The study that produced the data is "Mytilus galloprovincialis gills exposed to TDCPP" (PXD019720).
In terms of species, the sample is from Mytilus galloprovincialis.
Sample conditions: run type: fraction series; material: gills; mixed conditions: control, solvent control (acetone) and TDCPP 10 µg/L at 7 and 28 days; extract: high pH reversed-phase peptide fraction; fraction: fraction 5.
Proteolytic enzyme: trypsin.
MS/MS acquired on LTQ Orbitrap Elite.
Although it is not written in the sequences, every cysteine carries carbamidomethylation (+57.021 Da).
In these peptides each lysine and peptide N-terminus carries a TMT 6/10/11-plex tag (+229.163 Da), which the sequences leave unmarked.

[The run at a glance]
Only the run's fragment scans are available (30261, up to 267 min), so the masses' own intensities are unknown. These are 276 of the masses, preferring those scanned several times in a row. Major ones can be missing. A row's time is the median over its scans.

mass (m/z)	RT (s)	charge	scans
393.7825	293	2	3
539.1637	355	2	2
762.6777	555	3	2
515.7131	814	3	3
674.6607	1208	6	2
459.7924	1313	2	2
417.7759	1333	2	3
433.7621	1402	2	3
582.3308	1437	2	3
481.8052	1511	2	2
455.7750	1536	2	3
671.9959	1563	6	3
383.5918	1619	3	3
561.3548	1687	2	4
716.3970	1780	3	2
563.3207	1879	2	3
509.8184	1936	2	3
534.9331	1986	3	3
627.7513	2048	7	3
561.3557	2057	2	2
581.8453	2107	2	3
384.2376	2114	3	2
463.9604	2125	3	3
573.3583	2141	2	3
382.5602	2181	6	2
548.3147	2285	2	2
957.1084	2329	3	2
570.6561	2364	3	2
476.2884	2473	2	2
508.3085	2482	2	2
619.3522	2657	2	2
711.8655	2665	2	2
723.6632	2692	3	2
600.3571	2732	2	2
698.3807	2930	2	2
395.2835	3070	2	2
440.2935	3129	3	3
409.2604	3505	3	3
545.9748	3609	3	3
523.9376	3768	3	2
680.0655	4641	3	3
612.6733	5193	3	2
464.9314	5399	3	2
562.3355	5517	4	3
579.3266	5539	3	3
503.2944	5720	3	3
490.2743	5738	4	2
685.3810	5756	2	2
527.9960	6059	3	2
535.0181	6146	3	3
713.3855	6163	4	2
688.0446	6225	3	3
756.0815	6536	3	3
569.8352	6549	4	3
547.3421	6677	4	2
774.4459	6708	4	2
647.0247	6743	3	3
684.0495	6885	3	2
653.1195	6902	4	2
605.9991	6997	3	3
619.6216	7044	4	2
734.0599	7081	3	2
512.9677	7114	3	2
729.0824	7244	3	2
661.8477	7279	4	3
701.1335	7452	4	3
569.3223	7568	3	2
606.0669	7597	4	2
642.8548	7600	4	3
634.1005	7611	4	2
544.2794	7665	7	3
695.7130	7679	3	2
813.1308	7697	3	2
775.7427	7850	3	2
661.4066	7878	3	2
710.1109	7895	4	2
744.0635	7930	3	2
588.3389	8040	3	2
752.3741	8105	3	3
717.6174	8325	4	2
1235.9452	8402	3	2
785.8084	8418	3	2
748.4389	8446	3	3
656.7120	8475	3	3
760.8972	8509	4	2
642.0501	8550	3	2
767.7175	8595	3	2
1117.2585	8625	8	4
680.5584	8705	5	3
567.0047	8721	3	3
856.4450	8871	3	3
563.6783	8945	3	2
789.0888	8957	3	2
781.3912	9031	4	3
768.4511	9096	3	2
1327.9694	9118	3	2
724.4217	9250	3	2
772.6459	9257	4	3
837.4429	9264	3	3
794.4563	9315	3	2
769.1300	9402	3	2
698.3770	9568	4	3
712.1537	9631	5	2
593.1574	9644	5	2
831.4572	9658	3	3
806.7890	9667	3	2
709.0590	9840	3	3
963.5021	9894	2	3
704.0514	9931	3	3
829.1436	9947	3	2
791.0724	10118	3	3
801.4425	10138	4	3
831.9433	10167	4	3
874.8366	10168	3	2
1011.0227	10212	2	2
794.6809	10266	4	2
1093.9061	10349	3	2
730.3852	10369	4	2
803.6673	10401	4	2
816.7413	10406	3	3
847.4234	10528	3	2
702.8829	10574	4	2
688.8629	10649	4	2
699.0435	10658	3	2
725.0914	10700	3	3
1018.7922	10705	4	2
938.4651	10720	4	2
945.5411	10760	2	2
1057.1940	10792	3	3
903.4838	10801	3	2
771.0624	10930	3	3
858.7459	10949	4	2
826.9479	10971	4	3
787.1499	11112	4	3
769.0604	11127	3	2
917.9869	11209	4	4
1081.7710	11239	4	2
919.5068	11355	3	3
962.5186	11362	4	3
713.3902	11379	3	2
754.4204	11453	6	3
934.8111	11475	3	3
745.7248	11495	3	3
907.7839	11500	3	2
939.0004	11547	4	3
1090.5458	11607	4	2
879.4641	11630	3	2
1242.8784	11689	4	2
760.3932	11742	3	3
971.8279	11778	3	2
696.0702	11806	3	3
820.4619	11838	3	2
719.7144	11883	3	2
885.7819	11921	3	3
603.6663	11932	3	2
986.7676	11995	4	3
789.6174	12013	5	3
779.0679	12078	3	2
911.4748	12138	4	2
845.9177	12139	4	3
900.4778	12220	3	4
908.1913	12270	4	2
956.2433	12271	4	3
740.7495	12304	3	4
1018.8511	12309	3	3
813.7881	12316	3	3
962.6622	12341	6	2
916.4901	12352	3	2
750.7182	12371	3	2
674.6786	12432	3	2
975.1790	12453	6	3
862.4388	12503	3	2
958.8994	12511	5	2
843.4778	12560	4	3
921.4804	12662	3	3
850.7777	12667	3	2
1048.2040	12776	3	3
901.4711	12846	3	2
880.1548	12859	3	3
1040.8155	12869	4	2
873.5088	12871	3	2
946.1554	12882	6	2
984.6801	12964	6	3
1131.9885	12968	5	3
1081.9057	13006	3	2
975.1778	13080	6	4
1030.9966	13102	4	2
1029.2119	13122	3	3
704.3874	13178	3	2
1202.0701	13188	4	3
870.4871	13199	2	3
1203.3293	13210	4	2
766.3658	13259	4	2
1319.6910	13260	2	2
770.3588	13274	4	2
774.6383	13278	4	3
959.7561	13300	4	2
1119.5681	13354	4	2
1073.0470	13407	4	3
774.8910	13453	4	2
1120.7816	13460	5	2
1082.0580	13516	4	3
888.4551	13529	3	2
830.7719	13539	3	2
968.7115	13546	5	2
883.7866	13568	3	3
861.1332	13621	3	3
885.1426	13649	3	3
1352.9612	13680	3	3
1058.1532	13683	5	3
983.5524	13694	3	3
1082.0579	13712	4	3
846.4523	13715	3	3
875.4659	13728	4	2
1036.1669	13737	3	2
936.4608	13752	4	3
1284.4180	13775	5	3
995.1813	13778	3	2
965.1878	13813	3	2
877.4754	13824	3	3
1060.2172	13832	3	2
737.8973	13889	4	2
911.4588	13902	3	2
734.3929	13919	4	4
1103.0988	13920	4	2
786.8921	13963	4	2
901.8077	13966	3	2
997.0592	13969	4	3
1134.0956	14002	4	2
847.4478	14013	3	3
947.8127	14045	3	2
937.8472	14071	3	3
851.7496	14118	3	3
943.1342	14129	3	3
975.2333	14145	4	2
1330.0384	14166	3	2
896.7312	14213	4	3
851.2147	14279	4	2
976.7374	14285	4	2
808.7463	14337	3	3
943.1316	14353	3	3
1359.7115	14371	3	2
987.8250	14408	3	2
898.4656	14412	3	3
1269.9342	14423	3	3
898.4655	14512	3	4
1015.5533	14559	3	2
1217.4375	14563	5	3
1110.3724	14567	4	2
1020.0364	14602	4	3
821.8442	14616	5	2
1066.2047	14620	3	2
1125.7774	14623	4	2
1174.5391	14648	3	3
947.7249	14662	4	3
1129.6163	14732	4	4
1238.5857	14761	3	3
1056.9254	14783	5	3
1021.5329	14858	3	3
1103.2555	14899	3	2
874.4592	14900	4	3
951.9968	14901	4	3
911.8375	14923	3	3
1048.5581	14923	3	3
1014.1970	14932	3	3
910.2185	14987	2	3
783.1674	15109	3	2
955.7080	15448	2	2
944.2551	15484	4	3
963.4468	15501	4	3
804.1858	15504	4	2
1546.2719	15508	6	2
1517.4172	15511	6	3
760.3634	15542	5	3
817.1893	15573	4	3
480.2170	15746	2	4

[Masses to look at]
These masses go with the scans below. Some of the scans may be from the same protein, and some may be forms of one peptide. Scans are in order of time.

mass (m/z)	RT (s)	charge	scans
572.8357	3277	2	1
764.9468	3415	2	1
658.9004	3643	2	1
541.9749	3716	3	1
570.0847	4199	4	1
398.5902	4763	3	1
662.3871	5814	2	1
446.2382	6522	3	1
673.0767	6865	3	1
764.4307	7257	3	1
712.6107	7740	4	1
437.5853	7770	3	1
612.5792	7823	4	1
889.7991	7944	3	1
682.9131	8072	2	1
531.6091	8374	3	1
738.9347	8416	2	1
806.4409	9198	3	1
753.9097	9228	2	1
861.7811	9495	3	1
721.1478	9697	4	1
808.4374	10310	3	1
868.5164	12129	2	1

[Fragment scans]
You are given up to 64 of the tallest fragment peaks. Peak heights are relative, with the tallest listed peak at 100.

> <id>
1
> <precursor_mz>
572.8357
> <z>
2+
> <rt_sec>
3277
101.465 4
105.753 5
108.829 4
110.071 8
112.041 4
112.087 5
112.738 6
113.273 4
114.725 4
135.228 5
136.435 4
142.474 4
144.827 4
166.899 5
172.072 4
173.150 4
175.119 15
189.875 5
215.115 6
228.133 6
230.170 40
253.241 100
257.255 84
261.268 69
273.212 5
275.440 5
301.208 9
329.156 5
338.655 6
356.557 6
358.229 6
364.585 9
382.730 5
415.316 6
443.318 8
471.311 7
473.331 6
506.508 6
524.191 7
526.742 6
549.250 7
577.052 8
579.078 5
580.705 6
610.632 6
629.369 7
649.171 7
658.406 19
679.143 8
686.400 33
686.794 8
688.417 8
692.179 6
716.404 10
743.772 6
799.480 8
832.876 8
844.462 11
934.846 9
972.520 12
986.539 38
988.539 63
Plausible peptides:
* AQSGLINGR 0.90
Peak annotations: imm. R-NH3 at 112.087, y(1) at 175.119, y(2)-NH3 at 215.115, cleaved tag at 230.170, a(1) at 273.212, b(1) at 301.208, y(3)-NH3 at 329.156, y(6) at 629.369, a(5) at 658.406, b(5) at 686.400, y(7) at 716.404, b(6) at 799.480, y(8) at 844.462

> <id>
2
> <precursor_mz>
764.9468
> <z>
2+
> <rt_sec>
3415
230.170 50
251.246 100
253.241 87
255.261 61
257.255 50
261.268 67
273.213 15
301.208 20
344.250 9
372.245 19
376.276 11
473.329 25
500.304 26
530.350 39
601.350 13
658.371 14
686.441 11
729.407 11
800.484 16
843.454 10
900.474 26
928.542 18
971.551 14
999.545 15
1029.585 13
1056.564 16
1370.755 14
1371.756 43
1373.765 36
Plausible peptides:
* AAQTGAGGGVGPK 0.99
Peak annotations: cleaved tag at 230.170, a(1) at 273.213, b(1) at 301.208, a(2) at 344.250, b(2) at 372.245, y(1) at 376.276, y(2) at 473.329, b(3) at 500.304, y(3) at 530.350, b(4) at 601.350, b(5) at 658.371, y(5) at 686.441, b(6) at 729.407, y(7) at 800.484, b(8) at 843.454, b(9) at 900.474, y(9) at 928.542, a(10) at 971.551, b(10) at 999.545, y(10) at 1029.585, b(11) at 1056.564

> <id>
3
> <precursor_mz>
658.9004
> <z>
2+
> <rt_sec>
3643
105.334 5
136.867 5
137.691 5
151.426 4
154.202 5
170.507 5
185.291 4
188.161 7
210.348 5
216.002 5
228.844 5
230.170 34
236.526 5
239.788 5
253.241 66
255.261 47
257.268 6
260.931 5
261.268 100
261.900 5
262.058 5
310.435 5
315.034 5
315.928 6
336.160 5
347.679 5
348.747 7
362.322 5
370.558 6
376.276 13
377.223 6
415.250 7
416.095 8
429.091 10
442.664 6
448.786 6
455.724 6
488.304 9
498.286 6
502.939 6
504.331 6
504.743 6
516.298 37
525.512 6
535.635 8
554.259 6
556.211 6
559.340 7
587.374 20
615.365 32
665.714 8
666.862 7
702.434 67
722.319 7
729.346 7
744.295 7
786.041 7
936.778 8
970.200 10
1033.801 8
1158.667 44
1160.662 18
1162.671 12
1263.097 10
Plausible peptides:
* GGATVPTQK 0.70
Peak annotations: cleaved tag at 230.170, y(1) at 376.276, b(3) at 415.250, a(4) at 488.304, b(4)-H2O at 498.286, y(2) at 504.331, b(4) at 516.298, y(3)-H2O at 587.374, b(5) at 615.365, y(4) at 702.434

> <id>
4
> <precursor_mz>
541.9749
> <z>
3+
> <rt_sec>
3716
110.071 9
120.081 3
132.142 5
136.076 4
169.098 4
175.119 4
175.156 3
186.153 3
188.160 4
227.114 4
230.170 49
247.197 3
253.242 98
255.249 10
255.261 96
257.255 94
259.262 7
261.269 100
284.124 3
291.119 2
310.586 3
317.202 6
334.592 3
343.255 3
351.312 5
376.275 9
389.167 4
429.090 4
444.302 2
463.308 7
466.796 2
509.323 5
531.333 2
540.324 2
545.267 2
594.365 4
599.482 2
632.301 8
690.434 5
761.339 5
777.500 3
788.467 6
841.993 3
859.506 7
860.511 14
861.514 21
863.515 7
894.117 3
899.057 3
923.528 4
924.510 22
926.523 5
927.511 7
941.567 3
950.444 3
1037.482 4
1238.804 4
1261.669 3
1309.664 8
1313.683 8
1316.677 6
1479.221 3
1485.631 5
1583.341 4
Plausible peptides:
* KYLESRPADS 0.80
Peak annotations: imm. Y at 136.076, cleaved tag at 230.170, y(4) at 389.167, b(5)-H2O²⁺ at 531.333, b(5)²⁺ at 540.324, y(5) at 545.267, y(6) at 632.301, y(7) at 761.339, y(9) at 1037.482

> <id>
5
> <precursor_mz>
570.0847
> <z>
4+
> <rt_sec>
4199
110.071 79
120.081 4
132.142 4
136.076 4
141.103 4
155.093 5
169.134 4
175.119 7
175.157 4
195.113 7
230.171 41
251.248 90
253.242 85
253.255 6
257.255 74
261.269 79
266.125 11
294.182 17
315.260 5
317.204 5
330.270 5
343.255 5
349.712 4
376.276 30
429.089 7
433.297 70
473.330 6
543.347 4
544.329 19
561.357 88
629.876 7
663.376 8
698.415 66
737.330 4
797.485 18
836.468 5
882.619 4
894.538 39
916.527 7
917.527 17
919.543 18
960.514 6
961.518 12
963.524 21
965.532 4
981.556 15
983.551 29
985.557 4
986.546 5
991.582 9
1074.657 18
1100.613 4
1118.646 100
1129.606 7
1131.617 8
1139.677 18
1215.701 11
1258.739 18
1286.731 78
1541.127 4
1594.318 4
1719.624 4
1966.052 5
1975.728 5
Plausible peptides:
* LKSDTDPAPPVHQGK 0.99
Peak annotations: imm. H at 110.071, internal PP at 195.113, cleaved tag at 230.171, internal HQ at 266.125, internal PPV at 294.182, a(1) at 315.260, b(1) at 343.255, y(4)²⁺ at 349.712, y(1) at 376.276, y(2) at 433.297, y(3)-H2O at 543.347, y(3)-NH3 at 544.329, y(3) at 561.357, y(4) at 698.415, y(5) at 797.485, y(6) at 894.538, y(7) at 991.582, b(6) at 1118.646, b(7) at 1215.701, a(8) at 1258.739, b(8) at 1286.731

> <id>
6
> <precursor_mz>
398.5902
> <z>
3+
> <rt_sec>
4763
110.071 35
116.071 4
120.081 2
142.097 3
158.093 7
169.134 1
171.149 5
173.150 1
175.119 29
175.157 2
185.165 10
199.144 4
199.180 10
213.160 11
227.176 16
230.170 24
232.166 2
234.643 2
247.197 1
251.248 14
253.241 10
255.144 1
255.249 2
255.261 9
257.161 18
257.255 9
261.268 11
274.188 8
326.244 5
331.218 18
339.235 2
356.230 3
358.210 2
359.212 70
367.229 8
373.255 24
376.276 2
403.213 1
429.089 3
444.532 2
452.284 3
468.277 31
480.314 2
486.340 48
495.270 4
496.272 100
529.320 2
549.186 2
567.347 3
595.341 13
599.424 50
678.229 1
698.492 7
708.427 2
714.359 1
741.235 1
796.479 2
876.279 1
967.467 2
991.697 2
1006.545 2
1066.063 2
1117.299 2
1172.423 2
Plausible peptides:
* EHVLLVVR 0.99
Peak annotations: imm. H at 110.071, y(1)-NH3 at 158.093, internal VV-CO at 171.149, y(1) at 175.119, internal VL-CO at 185.165, internal VV at 199.144, internal LL-CO at 199.180, internal VL at 213.160, internal LL at 227.176, cleaved tag at 230.170, y(2)-NH3 at 257.161, y(2) at 274.188, internal VLL at 326.244, a(1) at 331.218, y(3)-NH3 at 356.230, b(1) at 359.212, y(3) at 373.255, a(2) at 468.277, y(4) at 486.340, b(2) at 496.272, a(3) at 567.347, b(3) at 595.341, y(5) at 599.424, y(6) at 698.492, b(4) at 708.427

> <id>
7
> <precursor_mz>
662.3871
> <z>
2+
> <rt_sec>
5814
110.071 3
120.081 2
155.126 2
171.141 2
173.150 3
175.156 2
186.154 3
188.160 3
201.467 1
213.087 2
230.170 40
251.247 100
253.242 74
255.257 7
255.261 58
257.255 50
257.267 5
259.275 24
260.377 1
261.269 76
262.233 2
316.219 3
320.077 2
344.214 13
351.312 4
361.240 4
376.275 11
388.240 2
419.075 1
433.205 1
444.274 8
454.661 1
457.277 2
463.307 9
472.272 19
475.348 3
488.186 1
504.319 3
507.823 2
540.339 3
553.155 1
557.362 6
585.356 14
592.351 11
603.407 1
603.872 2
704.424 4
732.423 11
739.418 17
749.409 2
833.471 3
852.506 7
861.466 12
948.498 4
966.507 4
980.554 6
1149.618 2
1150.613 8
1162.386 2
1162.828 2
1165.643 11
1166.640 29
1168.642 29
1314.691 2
Plausible peptides:
* NQLFESK 0.99
Peak annotations: imm. F at 120.081, cleaved tag at 230.170, a(1) at 316.219, b(1) at 344.214, y(1) at 376.275, a(2) at 444.274, y(2) at 463.307, b(2) at 472.272, a(3) at 557.362, b(3) at 585.356, y(3) at 592.351, a(4) at 704.424, b(4) at 732.423, y(4) at 739.418, a(5) at 833.471, y(5) at 852.506, b(5) at 861.466, b(6) at 948.498, y(6) at 980.554

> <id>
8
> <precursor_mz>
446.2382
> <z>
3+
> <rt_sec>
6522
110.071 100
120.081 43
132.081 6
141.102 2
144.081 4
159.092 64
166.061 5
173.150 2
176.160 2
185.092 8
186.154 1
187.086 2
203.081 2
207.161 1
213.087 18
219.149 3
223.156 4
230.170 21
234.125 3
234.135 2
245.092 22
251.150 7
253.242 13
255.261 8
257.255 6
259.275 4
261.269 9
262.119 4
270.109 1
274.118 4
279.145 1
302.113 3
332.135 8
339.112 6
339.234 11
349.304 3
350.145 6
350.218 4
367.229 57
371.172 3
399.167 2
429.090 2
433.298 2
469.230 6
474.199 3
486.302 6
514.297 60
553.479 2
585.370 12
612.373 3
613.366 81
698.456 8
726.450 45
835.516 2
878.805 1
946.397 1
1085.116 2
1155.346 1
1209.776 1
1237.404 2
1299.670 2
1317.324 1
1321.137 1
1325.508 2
Plausible peptides:
* HFVIHPDWG 0.99
Peak annotations: imm. H at 110.071, imm. F at 120.081, imm. W at 159.092, internal PD-CO at 185.092, internal PD at 213.087, internal IH-CO at 223.156, cleaved tag at 230.170, internal IH at 251.150, y(2) at 262.119, internal DW-CO at 274.118, internal DW at 302.113, a(1) at 339.234, internal HPD at 350.145, internal VIH at 350.218, b(1) at 367.229, internal PDW at 399.167, y(4) at 474.199, a(2) at 486.302, b(2) at 514.297, a(3) at 585.370, b(3) at 613.366, a(4) at 698.456, b(4) at 726.450

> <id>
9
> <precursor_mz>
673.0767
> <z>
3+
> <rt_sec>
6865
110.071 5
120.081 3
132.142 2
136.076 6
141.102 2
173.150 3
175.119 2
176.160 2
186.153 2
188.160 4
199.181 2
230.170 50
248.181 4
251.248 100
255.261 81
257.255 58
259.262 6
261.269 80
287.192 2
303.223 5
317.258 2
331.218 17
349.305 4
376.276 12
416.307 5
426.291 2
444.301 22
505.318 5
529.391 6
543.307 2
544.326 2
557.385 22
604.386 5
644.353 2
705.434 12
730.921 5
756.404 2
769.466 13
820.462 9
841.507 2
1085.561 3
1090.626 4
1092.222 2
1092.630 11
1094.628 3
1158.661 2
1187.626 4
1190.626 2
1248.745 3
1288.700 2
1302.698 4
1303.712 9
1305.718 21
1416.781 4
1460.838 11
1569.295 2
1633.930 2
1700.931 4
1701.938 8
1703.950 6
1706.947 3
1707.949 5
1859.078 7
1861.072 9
Plausible peptides:
* TLLPDAKDTVEK 0.99
Peak annotations: cleaved tag at 230.170, a(1) at 303.223, b(1) at 331.218, y(1) at 376.276, a(2) at 416.307, b(2)-H2O at 426.291, b(2) at 444.301, y(2) at 505.318, a(3) at 529.391, internal DAK at 544.326, b(3) at 557.385, y(3) at 604.386, y(4) at 705.434, y(9)²⁺ at 730.921, internal PDAKD at 756.404, b(5) at 769.466, y(5) at 820.462, y(7) at 1248.745, y(9) at 1460.838

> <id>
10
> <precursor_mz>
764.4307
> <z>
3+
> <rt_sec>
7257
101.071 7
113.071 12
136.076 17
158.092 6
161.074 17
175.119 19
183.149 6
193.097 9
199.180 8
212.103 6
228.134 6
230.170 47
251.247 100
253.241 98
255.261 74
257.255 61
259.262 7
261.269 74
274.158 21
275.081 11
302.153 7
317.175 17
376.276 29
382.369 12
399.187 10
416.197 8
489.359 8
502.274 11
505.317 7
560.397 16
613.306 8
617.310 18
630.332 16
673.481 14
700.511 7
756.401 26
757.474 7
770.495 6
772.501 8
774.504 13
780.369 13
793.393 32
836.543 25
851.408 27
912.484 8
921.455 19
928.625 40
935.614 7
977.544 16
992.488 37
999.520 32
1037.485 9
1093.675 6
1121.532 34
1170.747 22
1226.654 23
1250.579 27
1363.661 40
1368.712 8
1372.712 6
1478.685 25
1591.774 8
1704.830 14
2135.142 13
Plausible peptides:
* KLIDLEEAQYQAQQR 0.99
Peak annotations: imm. Q at 101.071, imm. Y at 136.076, y(1)-NH3 at 158.092, y(1) at 175.119, cleaved tag at 230.170, y(4) at 502.274, y(5)-NH3 at 613.306, y(5) at 630.332, b(2) at 700.511, y(6) at 793.393, y(7) at 921.455, b(4) at 928.625, y(8) at 992.488, y(9) at 1121.532, b(6) at 1170.747, y(10) at 1250.579, y(11) at 1363.661, y(12) at 1478.685, y(13) at 1591.774

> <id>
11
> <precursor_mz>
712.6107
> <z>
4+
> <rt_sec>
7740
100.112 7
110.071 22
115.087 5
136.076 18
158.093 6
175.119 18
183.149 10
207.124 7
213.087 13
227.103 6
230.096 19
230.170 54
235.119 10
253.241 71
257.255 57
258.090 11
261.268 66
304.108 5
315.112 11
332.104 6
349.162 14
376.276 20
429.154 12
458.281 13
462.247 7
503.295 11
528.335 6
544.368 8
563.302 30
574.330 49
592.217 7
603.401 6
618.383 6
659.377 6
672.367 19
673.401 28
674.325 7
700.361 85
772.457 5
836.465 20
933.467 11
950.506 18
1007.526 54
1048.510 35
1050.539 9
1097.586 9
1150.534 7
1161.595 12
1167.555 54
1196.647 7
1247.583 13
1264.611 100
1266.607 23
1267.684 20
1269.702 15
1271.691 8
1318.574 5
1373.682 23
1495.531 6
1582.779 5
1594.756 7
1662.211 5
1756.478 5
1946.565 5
Plausible peptides:
* FGEHPHNIPDPLPCGNYVASQLR 0.99
Peak annotations: imm. H at 110.071, imm. Y at 136.076, y(1)-NH3 at 158.093, y(1) at 175.119, internal HP-CO at 207.124, internal PD at 213.087, internal PC-CO at 230.096, cleaved tag at 230.170, internal HP at 235.119, internal PC at 258.090, internal PCG at 315.112, internal CGN at 332.104, internal PHN at 349.162, internal PCGN at 429.154, internal PHNI at 462.247, y(4) at 503.295, b(3) at 563.302, y(5) at 574.330, internal PCGNY at 592.217, a(4) at 672.367, y(6) at 673.401, internal PHNIPD at 674.325, b(4) at 700.361, y(7) at 836.465, y(8) at 950.506, y(9) at 1007.526, b(7) at 1048.510, y(10)-NH3 at 1150.534, b(8) at 1161.595, y(10) at 1167.555, y(11)-NH3 at 1247.583, y(11) at 1264.611, b(10) at 1373.682

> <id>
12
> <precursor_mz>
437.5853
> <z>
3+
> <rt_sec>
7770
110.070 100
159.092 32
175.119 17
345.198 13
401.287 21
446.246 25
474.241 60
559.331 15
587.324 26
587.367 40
Plausible peptides:
* DEIHWLLR 0.99
Peak annotations: imm. H at 110.070, imm. W at 159.092, y(1) at 175.119, b(1) at 345.198, y(3) at 401.287, a(2) at 446.246, b(2) at 474.241, a(3) at 559.331, b(3) at 587.324, y(4) at 587.367

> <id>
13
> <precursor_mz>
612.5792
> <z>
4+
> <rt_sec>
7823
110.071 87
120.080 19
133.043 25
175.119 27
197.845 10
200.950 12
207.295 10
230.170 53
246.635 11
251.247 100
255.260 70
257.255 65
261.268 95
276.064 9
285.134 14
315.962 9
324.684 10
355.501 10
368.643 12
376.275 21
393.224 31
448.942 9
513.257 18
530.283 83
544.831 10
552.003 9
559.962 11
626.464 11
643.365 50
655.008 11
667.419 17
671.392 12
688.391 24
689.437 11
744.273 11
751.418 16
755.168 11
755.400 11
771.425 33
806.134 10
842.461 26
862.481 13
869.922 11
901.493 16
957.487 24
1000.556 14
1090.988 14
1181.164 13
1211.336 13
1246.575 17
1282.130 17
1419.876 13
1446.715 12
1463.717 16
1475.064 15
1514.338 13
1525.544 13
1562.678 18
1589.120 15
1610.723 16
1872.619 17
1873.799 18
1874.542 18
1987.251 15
Plausible peptides:
* CKDLIEICDAQIHFAR 0.99
Peak annotations: imm. H at 110.071, imm. F at 120.080, imm. C(cam) at 133.043, y(1) at 175.119, cleaved tag at 230.170, y(3) at 393.224, y(4)-NH3 at 513.257, y(4) at 530.283, b(5)²⁺ at 544.831, y(5) at 643.365, y(6) at 771.425, y(7) at 842.461, b(3) at 862.481, y(8) at 957.487

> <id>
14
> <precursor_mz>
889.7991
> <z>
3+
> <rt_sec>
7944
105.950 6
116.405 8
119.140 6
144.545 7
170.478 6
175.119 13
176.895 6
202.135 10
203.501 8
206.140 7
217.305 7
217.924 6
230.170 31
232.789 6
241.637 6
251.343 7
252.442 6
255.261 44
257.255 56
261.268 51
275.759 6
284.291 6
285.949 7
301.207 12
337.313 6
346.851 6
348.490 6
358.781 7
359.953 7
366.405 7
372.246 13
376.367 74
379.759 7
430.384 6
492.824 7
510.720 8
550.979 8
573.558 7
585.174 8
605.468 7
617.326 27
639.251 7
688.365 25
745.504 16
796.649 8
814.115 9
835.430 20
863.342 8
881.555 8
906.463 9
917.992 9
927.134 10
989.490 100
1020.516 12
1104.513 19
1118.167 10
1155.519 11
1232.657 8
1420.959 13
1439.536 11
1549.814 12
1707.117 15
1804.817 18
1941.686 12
Plausible peptides:
* AAMNAFANVSKN[+0.9840]GVTDEDVVR 0.85
Peak annotations: y(1) at 175.119, cleaved tag at 230.170, b(1) at 301.207, b(2) at 372.246, b(4) at 617.326, b(5) at 688.365, b(6) at 835.430, b(7) at 906.463, b(14)²⁺ at 917.992, y(9) at 989.490, b(8) at 1020.516, y(10) at 1104.513

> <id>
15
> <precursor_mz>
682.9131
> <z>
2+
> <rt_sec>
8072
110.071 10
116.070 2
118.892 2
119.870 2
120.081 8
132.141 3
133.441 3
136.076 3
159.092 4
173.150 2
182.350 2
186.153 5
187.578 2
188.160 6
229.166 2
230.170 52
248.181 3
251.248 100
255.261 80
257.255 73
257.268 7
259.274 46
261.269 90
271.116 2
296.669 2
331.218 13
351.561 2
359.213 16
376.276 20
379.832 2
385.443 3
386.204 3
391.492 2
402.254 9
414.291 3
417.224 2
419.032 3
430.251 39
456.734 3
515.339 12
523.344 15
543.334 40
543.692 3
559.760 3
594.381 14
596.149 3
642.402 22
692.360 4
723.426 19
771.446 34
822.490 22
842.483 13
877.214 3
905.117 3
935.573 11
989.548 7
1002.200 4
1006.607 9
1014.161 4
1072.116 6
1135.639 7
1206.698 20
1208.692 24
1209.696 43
Plausible peptides:
* EAIVEAFK 0.99
Peak annotations: imm. F at 120.081, cleaved tag at 230.170, a(1) at 331.218, b(1) at 359.213, y(1) at 376.276, a(2) at 402.254, b(2) at 430.251, a(3) at 515.339, y(2) at 523.344, b(3) at 543.334, y(3) at 594.381, b(4) at 642.402, y(4) at 723.426, b(5) at 771.446, y(5) at 822.490, b(6) at 842.483, y(6) at 935.573, b(7) at 989.548, y(7) at 1006.607

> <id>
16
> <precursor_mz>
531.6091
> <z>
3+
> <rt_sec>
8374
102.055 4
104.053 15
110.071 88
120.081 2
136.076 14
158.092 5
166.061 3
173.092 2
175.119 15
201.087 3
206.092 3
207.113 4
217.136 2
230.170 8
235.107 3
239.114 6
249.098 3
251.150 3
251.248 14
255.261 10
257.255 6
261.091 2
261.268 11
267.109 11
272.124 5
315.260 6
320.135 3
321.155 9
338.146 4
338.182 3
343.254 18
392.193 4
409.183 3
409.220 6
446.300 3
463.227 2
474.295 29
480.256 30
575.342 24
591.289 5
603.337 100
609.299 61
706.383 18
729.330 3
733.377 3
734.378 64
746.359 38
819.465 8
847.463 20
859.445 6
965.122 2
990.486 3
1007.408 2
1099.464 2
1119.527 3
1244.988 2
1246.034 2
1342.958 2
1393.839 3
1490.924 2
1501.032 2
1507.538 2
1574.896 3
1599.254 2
Plausible peptides:
* LMEMIHEAAYR 0.99
Peak annotations: imm. E at 102.055, imm. M at 104.053, imm. H at 110.071, imm. Y at 136.076, y(1)-NH3 at 158.092, internal EA-CO at 173.092, y(1) at 175.119, internal EA at 201.087, internal AY-CO at 207.113, cleaved tag at 230.170, internal AY at 235.107, internal HE-CO at 239.114, internal HE-H2O at 249.098, internal IH at 251.150, internal ME at 261.091, internal HE at 267.109, internal EAA at 272.124, a(1) at 315.260, internal HEA-H2O at 320.135, y(2)-NH3 at 321.155, internal HEA at 338.146, y(2) at 338.182, b(1) at 343.254, y(3)-NH3 at 392.193, internal HEAA at 409.183, y(3) at 409.220, a(2) at 446.300, y(4)-NH3 at 463.227, b(2) at 474.295, y(4) at 480.256, a(3) at 575.342, y(5)-H2O at 591.289, b(3) at 603.337, y(5) at 609.299, a(4) at 706.383, y(6)-NH3 at 729.330, b(4) at 734.378, y(6) at 746.359, a(5) at 819.465, b(5) at 847.463, y(7) at 859.445, y(8) at 990.486, y(9) at 1119.527

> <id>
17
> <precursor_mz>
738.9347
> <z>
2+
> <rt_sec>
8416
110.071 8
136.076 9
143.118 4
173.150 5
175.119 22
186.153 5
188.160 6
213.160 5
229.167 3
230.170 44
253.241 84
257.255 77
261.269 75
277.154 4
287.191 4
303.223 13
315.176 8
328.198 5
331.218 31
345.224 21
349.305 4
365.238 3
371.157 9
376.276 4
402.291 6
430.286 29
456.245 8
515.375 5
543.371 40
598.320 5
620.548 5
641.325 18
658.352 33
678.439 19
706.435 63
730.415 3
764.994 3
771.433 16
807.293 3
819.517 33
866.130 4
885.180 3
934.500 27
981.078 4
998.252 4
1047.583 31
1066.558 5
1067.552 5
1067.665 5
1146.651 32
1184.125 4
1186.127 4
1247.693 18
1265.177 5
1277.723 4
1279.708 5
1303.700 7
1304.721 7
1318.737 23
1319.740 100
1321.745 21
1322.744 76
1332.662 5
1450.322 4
Plausible peptides:
* TVLYIPSEGLR 0.99
Peak annotations: imm. Y at 136.076, y(1) at 175.119, cleaved tag at 230.170, a(1) at 303.223, y(3)-NH3 at 328.198, b(1) at 331.218, y(3) at 345.224, internal PSEG at 371.157, a(2) at 402.291, b(2) at 430.286, a(3) at 515.375, b(3) at 543.371, y(6)-NH3 at 641.325, y(6) at 658.352, a(4) at 678.439, b(4) at 706.435, precursor-NH3²⁺ at 730.415, y(7) at 771.433, b(5) at 819.517, y(8) at 934.500, y(9) at 1047.583, y(10) at 1146.651

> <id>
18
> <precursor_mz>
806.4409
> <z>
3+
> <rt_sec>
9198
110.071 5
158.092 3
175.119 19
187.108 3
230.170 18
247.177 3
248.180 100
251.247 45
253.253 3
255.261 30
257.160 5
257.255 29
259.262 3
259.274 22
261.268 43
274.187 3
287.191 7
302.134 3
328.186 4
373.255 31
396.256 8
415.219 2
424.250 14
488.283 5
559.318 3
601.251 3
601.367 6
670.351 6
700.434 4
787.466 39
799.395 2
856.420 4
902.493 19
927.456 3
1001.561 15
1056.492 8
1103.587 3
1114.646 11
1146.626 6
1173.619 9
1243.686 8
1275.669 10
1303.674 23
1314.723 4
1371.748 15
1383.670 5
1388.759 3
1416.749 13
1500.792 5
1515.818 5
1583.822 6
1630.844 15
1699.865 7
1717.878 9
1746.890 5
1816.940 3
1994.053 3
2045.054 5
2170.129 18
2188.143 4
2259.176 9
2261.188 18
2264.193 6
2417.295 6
Plausible peptides:
* FPAELREELCALGTALEIR 0.35
Peak annotations: y(1)-NH3 at 158.092, y(1) at 175.119, cleaved tag at 230.170, y(5) at 601.367, y(10) at 1103.587, b(9) at 1314.723, y(14) at 1630.844, b(14) at 1816.940, precursor at 2417.295

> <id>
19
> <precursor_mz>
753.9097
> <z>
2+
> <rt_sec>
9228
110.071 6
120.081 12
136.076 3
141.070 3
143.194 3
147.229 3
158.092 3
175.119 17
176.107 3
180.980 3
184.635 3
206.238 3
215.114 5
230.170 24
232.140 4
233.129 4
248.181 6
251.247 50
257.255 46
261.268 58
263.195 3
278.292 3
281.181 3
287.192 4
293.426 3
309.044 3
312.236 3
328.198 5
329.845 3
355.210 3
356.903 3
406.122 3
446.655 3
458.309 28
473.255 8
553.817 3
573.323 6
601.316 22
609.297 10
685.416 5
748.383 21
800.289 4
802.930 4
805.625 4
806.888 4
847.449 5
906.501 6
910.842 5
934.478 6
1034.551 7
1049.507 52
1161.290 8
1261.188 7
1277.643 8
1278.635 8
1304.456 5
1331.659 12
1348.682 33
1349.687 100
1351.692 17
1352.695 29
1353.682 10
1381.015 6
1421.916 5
Plausible peptides:
* GGEQFVSDILGR 0.99
Peak annotations: imm. F at 120.081, y(1)-NH3 at 158.092, y(1) at 175.119, y(2)-NH3 at 215.114, cleaved tag at 230.170, y(2) at 232.140, b(1) at 287.192, y(3)-NH3 at 328.198, y(4) at 458.309, b(3) at 473.255, a(4) at 573.323, b(4) at 601.316, b(5) at 748.383, b(6) at 847.449, y(8) at 906.501, b(7) at 934.478, y(9) at 1034.551, b(8) at 1049.507

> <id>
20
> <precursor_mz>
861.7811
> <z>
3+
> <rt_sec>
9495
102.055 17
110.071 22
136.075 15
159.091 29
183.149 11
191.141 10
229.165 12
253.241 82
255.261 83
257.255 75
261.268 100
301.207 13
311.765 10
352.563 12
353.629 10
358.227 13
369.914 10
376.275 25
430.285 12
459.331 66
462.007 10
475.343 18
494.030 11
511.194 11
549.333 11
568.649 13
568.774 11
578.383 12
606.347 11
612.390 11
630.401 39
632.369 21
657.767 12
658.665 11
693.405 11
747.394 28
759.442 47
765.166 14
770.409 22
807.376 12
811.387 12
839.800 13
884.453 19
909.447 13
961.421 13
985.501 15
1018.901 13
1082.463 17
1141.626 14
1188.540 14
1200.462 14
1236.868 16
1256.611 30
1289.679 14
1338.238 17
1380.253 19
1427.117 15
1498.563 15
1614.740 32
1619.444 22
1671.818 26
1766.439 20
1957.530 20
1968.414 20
Plausible peptides:
* LSVTEPIN[+0.9840]GWGDVTHDSIGTVR 0.90
Peak annotations: imm. E at 102.055, imm. H at 110.071, imm. W at 159.091, b(2) at 430.285, b(4)-H2O at 612.390, b(4) at 630.401, y(6) at 632.369, y(7) at 747.394, b(5) at 759.442, y(8) at 884.453, y(9) at 985.501, b(9) at 1141.626, y(12) at 1256.611, y(15) at 1614.740

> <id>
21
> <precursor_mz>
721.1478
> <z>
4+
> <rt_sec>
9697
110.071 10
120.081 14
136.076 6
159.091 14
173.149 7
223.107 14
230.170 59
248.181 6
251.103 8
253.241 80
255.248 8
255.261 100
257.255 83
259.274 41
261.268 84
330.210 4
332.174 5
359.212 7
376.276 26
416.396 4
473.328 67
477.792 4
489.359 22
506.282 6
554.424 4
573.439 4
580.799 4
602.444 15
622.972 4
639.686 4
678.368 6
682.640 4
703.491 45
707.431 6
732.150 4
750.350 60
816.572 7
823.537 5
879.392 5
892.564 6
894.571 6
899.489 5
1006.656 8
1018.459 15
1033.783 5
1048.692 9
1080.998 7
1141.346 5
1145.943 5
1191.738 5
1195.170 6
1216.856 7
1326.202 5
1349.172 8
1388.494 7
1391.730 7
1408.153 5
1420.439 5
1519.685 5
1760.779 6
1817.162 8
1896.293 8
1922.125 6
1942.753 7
Plausible peptides:
* EFEDERLAGEEWLAFKPK 0.90
Peak annotations: imm. F at 120.081, imm. W at 159.091, cleaved tag at 230.170, b(1) at 359.212, y(1) at 376.276, y(2) at 473.328, b(2) at 506.282, b(4) at 750.350, b(5) at 879.392, b(6)-NH3 at 1018.459, y(5) at 1048.692

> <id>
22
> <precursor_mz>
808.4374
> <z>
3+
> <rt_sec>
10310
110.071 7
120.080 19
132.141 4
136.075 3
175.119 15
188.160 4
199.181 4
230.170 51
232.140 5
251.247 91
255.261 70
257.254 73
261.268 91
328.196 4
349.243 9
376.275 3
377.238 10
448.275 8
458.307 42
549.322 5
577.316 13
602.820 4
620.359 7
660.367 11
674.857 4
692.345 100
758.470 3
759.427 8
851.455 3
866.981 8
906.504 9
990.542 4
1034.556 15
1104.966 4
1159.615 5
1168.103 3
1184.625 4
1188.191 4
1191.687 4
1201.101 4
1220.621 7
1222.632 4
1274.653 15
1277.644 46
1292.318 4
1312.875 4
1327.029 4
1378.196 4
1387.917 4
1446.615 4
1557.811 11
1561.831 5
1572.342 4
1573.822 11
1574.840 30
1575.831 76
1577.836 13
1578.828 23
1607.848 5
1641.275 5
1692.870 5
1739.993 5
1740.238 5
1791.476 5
Against scan 19, the neutral mass is about 916.49 Da heavier. Recurring here: scan 19's y(1), y(2), y(4), y(8) and y(9).
Plausible peptides:
* FAEDPKGGEQFVSDILGR 0.99
Peak annotations: imm. F at 120.080, y(1) at 175.119, cleaved tag at 230.170, y(2) at 232.140, y(3)-NH3 at 328.196, a(1) at 349.243, b(1) at 377.238, b(2) at 448.275, y(4) at 458.307, a(3) at 549.322, b(3) at 577.316, y(6) at 660.367, b(4) at 692.345, y(7) at 759.427, y(8) at 906.504, y(9) at 1034.556, y(11) at 1220.621, y(12) at 1277.644

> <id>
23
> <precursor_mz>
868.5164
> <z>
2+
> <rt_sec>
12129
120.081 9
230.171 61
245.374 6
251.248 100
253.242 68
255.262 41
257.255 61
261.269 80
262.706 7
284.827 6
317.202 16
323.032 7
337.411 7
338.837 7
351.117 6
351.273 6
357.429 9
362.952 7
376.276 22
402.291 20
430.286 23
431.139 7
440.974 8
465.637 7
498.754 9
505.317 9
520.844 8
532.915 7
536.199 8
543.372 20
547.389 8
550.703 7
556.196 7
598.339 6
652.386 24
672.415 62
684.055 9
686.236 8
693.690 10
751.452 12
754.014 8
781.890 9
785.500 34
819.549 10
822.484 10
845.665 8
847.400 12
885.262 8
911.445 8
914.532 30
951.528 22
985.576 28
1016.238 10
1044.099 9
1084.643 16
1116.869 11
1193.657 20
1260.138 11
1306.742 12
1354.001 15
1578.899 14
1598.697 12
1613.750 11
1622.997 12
Plausible peptides:
* SLLEIEAVFEK 0.99
Peak annotations: imm. F at 120.081, cleaved tag at 230.171, b(1) at 317.202, y(1) at 376.276, a(2) at 402.291, b(2) at 430.286, y(2) at 505.317, b(3) at 543.372, y(3) at 652.386, b(4) at 672.415, y(4) at 751.452, b(5) at 785.500, y(5) at 822.484, b(6) at 914.532, y(6) at 951.528, b(7) at 985.576, b(8) at 1084.643, y(8) at 1193.657, y(9) at 1306.742

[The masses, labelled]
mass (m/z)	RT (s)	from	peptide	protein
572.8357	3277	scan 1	AQSGLINGR	Uncharacterized protein (A0A8B6ENM9)
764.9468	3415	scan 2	AAQTGAGGGVGPK	Trichohyalin-plectin-homology domain-containing protein (A0A8B6CA14)
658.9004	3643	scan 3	GGATVPTQK (uncertain)	a variant or close relative of Ubiquinol-cytochrome c reductase core subunit 2 (A0A8B6BL03), if the peptide is right
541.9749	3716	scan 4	KYLESRPADS (uncertain)	Prostaglandin-H2 D-isomerase / glutathione transferase (A0A8B6HD59), if the peptide is right
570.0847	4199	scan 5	LKSDTDPAPPVHQGK	Uncharacterized protein (A0A8B6ENM9)
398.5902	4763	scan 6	EHVLLVVR	Dynein heavy chain, axonemal (A0A8B6HBF9)
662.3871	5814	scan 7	NQLFESK	Ubiquinol-cytochrome c reductase core subunit 2 (A0A8B6BL03)
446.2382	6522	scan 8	HFVIHPDWG	Uncharacterized protein (A0A8B6G177)
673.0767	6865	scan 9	TLLPDAKDTVEK	Uncharacterized protein (A0A8B6G177)
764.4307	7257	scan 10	KLIDLEEAQYQAQQR	Trichohyalin-plectin-homology domain-containing protein (A0A8B6CA14)
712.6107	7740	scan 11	FGEHPHNIPDPLPCGNYVASQLR	Uncharacterized protein (A0A8B6G177)
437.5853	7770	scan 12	DEIHWLLR	NCK-associated protein 1 (A0A8B6H369)
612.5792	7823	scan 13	CKDLIEICDAQIHFAR	Dynein heavy chain, axonemal (A0A8B6HBF9)
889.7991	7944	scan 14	AAMNAFANVSKN[+0.9840]GVTDEDVVR	Ubiquinol-cytochrome c reductase core subunit 2 (A0A8B6BL03)
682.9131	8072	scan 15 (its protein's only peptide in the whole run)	EAIVEAFK	EF-hand domain-containing protein (A0A8B6CHJ2) (rests on one peptide)
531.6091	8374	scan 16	LMEMIHEAAYR	Ubiquinol-cytochrome c reductase core subunit 2 (A0A8B6BL03)
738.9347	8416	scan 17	TVLYIPSEGLR	Dynein heavy chain, axonemal (A0A8B6HBF9)
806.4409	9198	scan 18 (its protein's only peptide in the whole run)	FPAELREELCALGTALEIR (only a guess)	Integrase catalytic domain-containing protein (A0A8B6BR75), if the peptide is right (rests on one peptide)
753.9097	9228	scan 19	GGEQFVSDILGR	3-hydroxyacyl-CoA dehydrogenase (A0A8B6DN32)
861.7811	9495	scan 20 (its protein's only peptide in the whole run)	LSVTEPIN[+0.9840]GWGDVTHDSIGTVR	B box-type domain-containing protein (A0A8B6FTZ3) (rests on one peptide)
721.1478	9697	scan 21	EFEDERLAGEEWLAFKPK	Prostaglandin-H2 D-isomerase / glutathione transferase (A0A8B6HD59)
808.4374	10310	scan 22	FAEDPKGGEQFVSDILGR	3-hydroxyacyl-CoA dehydrogenase (A0A8B6DN32)
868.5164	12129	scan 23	SLLEIEAVFEK	Dynein heavy chain, axonemal (A0A8B6HBF9)

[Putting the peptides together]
- Scans 1 and 5: 2 peptides of Uncharacterized protein (MGAL_10B039392, A0A8B6ENM9). These scans cover residues 240-248 and 404-418 of its 718 residues.
- Scans 2 and 10: 2 peptides of Trichohyalin-plectin-homology domain-containing protein (MGAL_10B032297, A0A8B6CA14). These scans cover residues 111-125 and 490-502 of its 552 residues.
- Scans 6, 13, 17 and 23: 4 peptides of Dynein heavy chain, axonemal (MGAL_10B063052, A0A8B6HBF9). These scans cover residues 244-254, 492-507, 530-540 and 780-787 of its 2006 residues.
- Scans 7, 14 and 16: 3 peptides of Ubiquinol-cytochrome c reductase core subunit 2 (MGAL_10B022994, A0A8B6BL03). These scans cover residues 127-133, 176-186 and 360-380 of its 462 residues. Scan 3 may belong here too.
- Scans 8, 9 and 11: 3 peptides of Uncharacterized protein (MGAL_10B033650, A0A8B6G177). These scans cover residues 9-31, 283-294 and 413-421 of its 421 residues.
- Scans 19 and 22: 2 peptides of 3-hydroxyacyl-CoA dehydrogenase (MGAL_10B063718, A0A8B6DN32). These scans cover residues 77-94 of its 135 residues.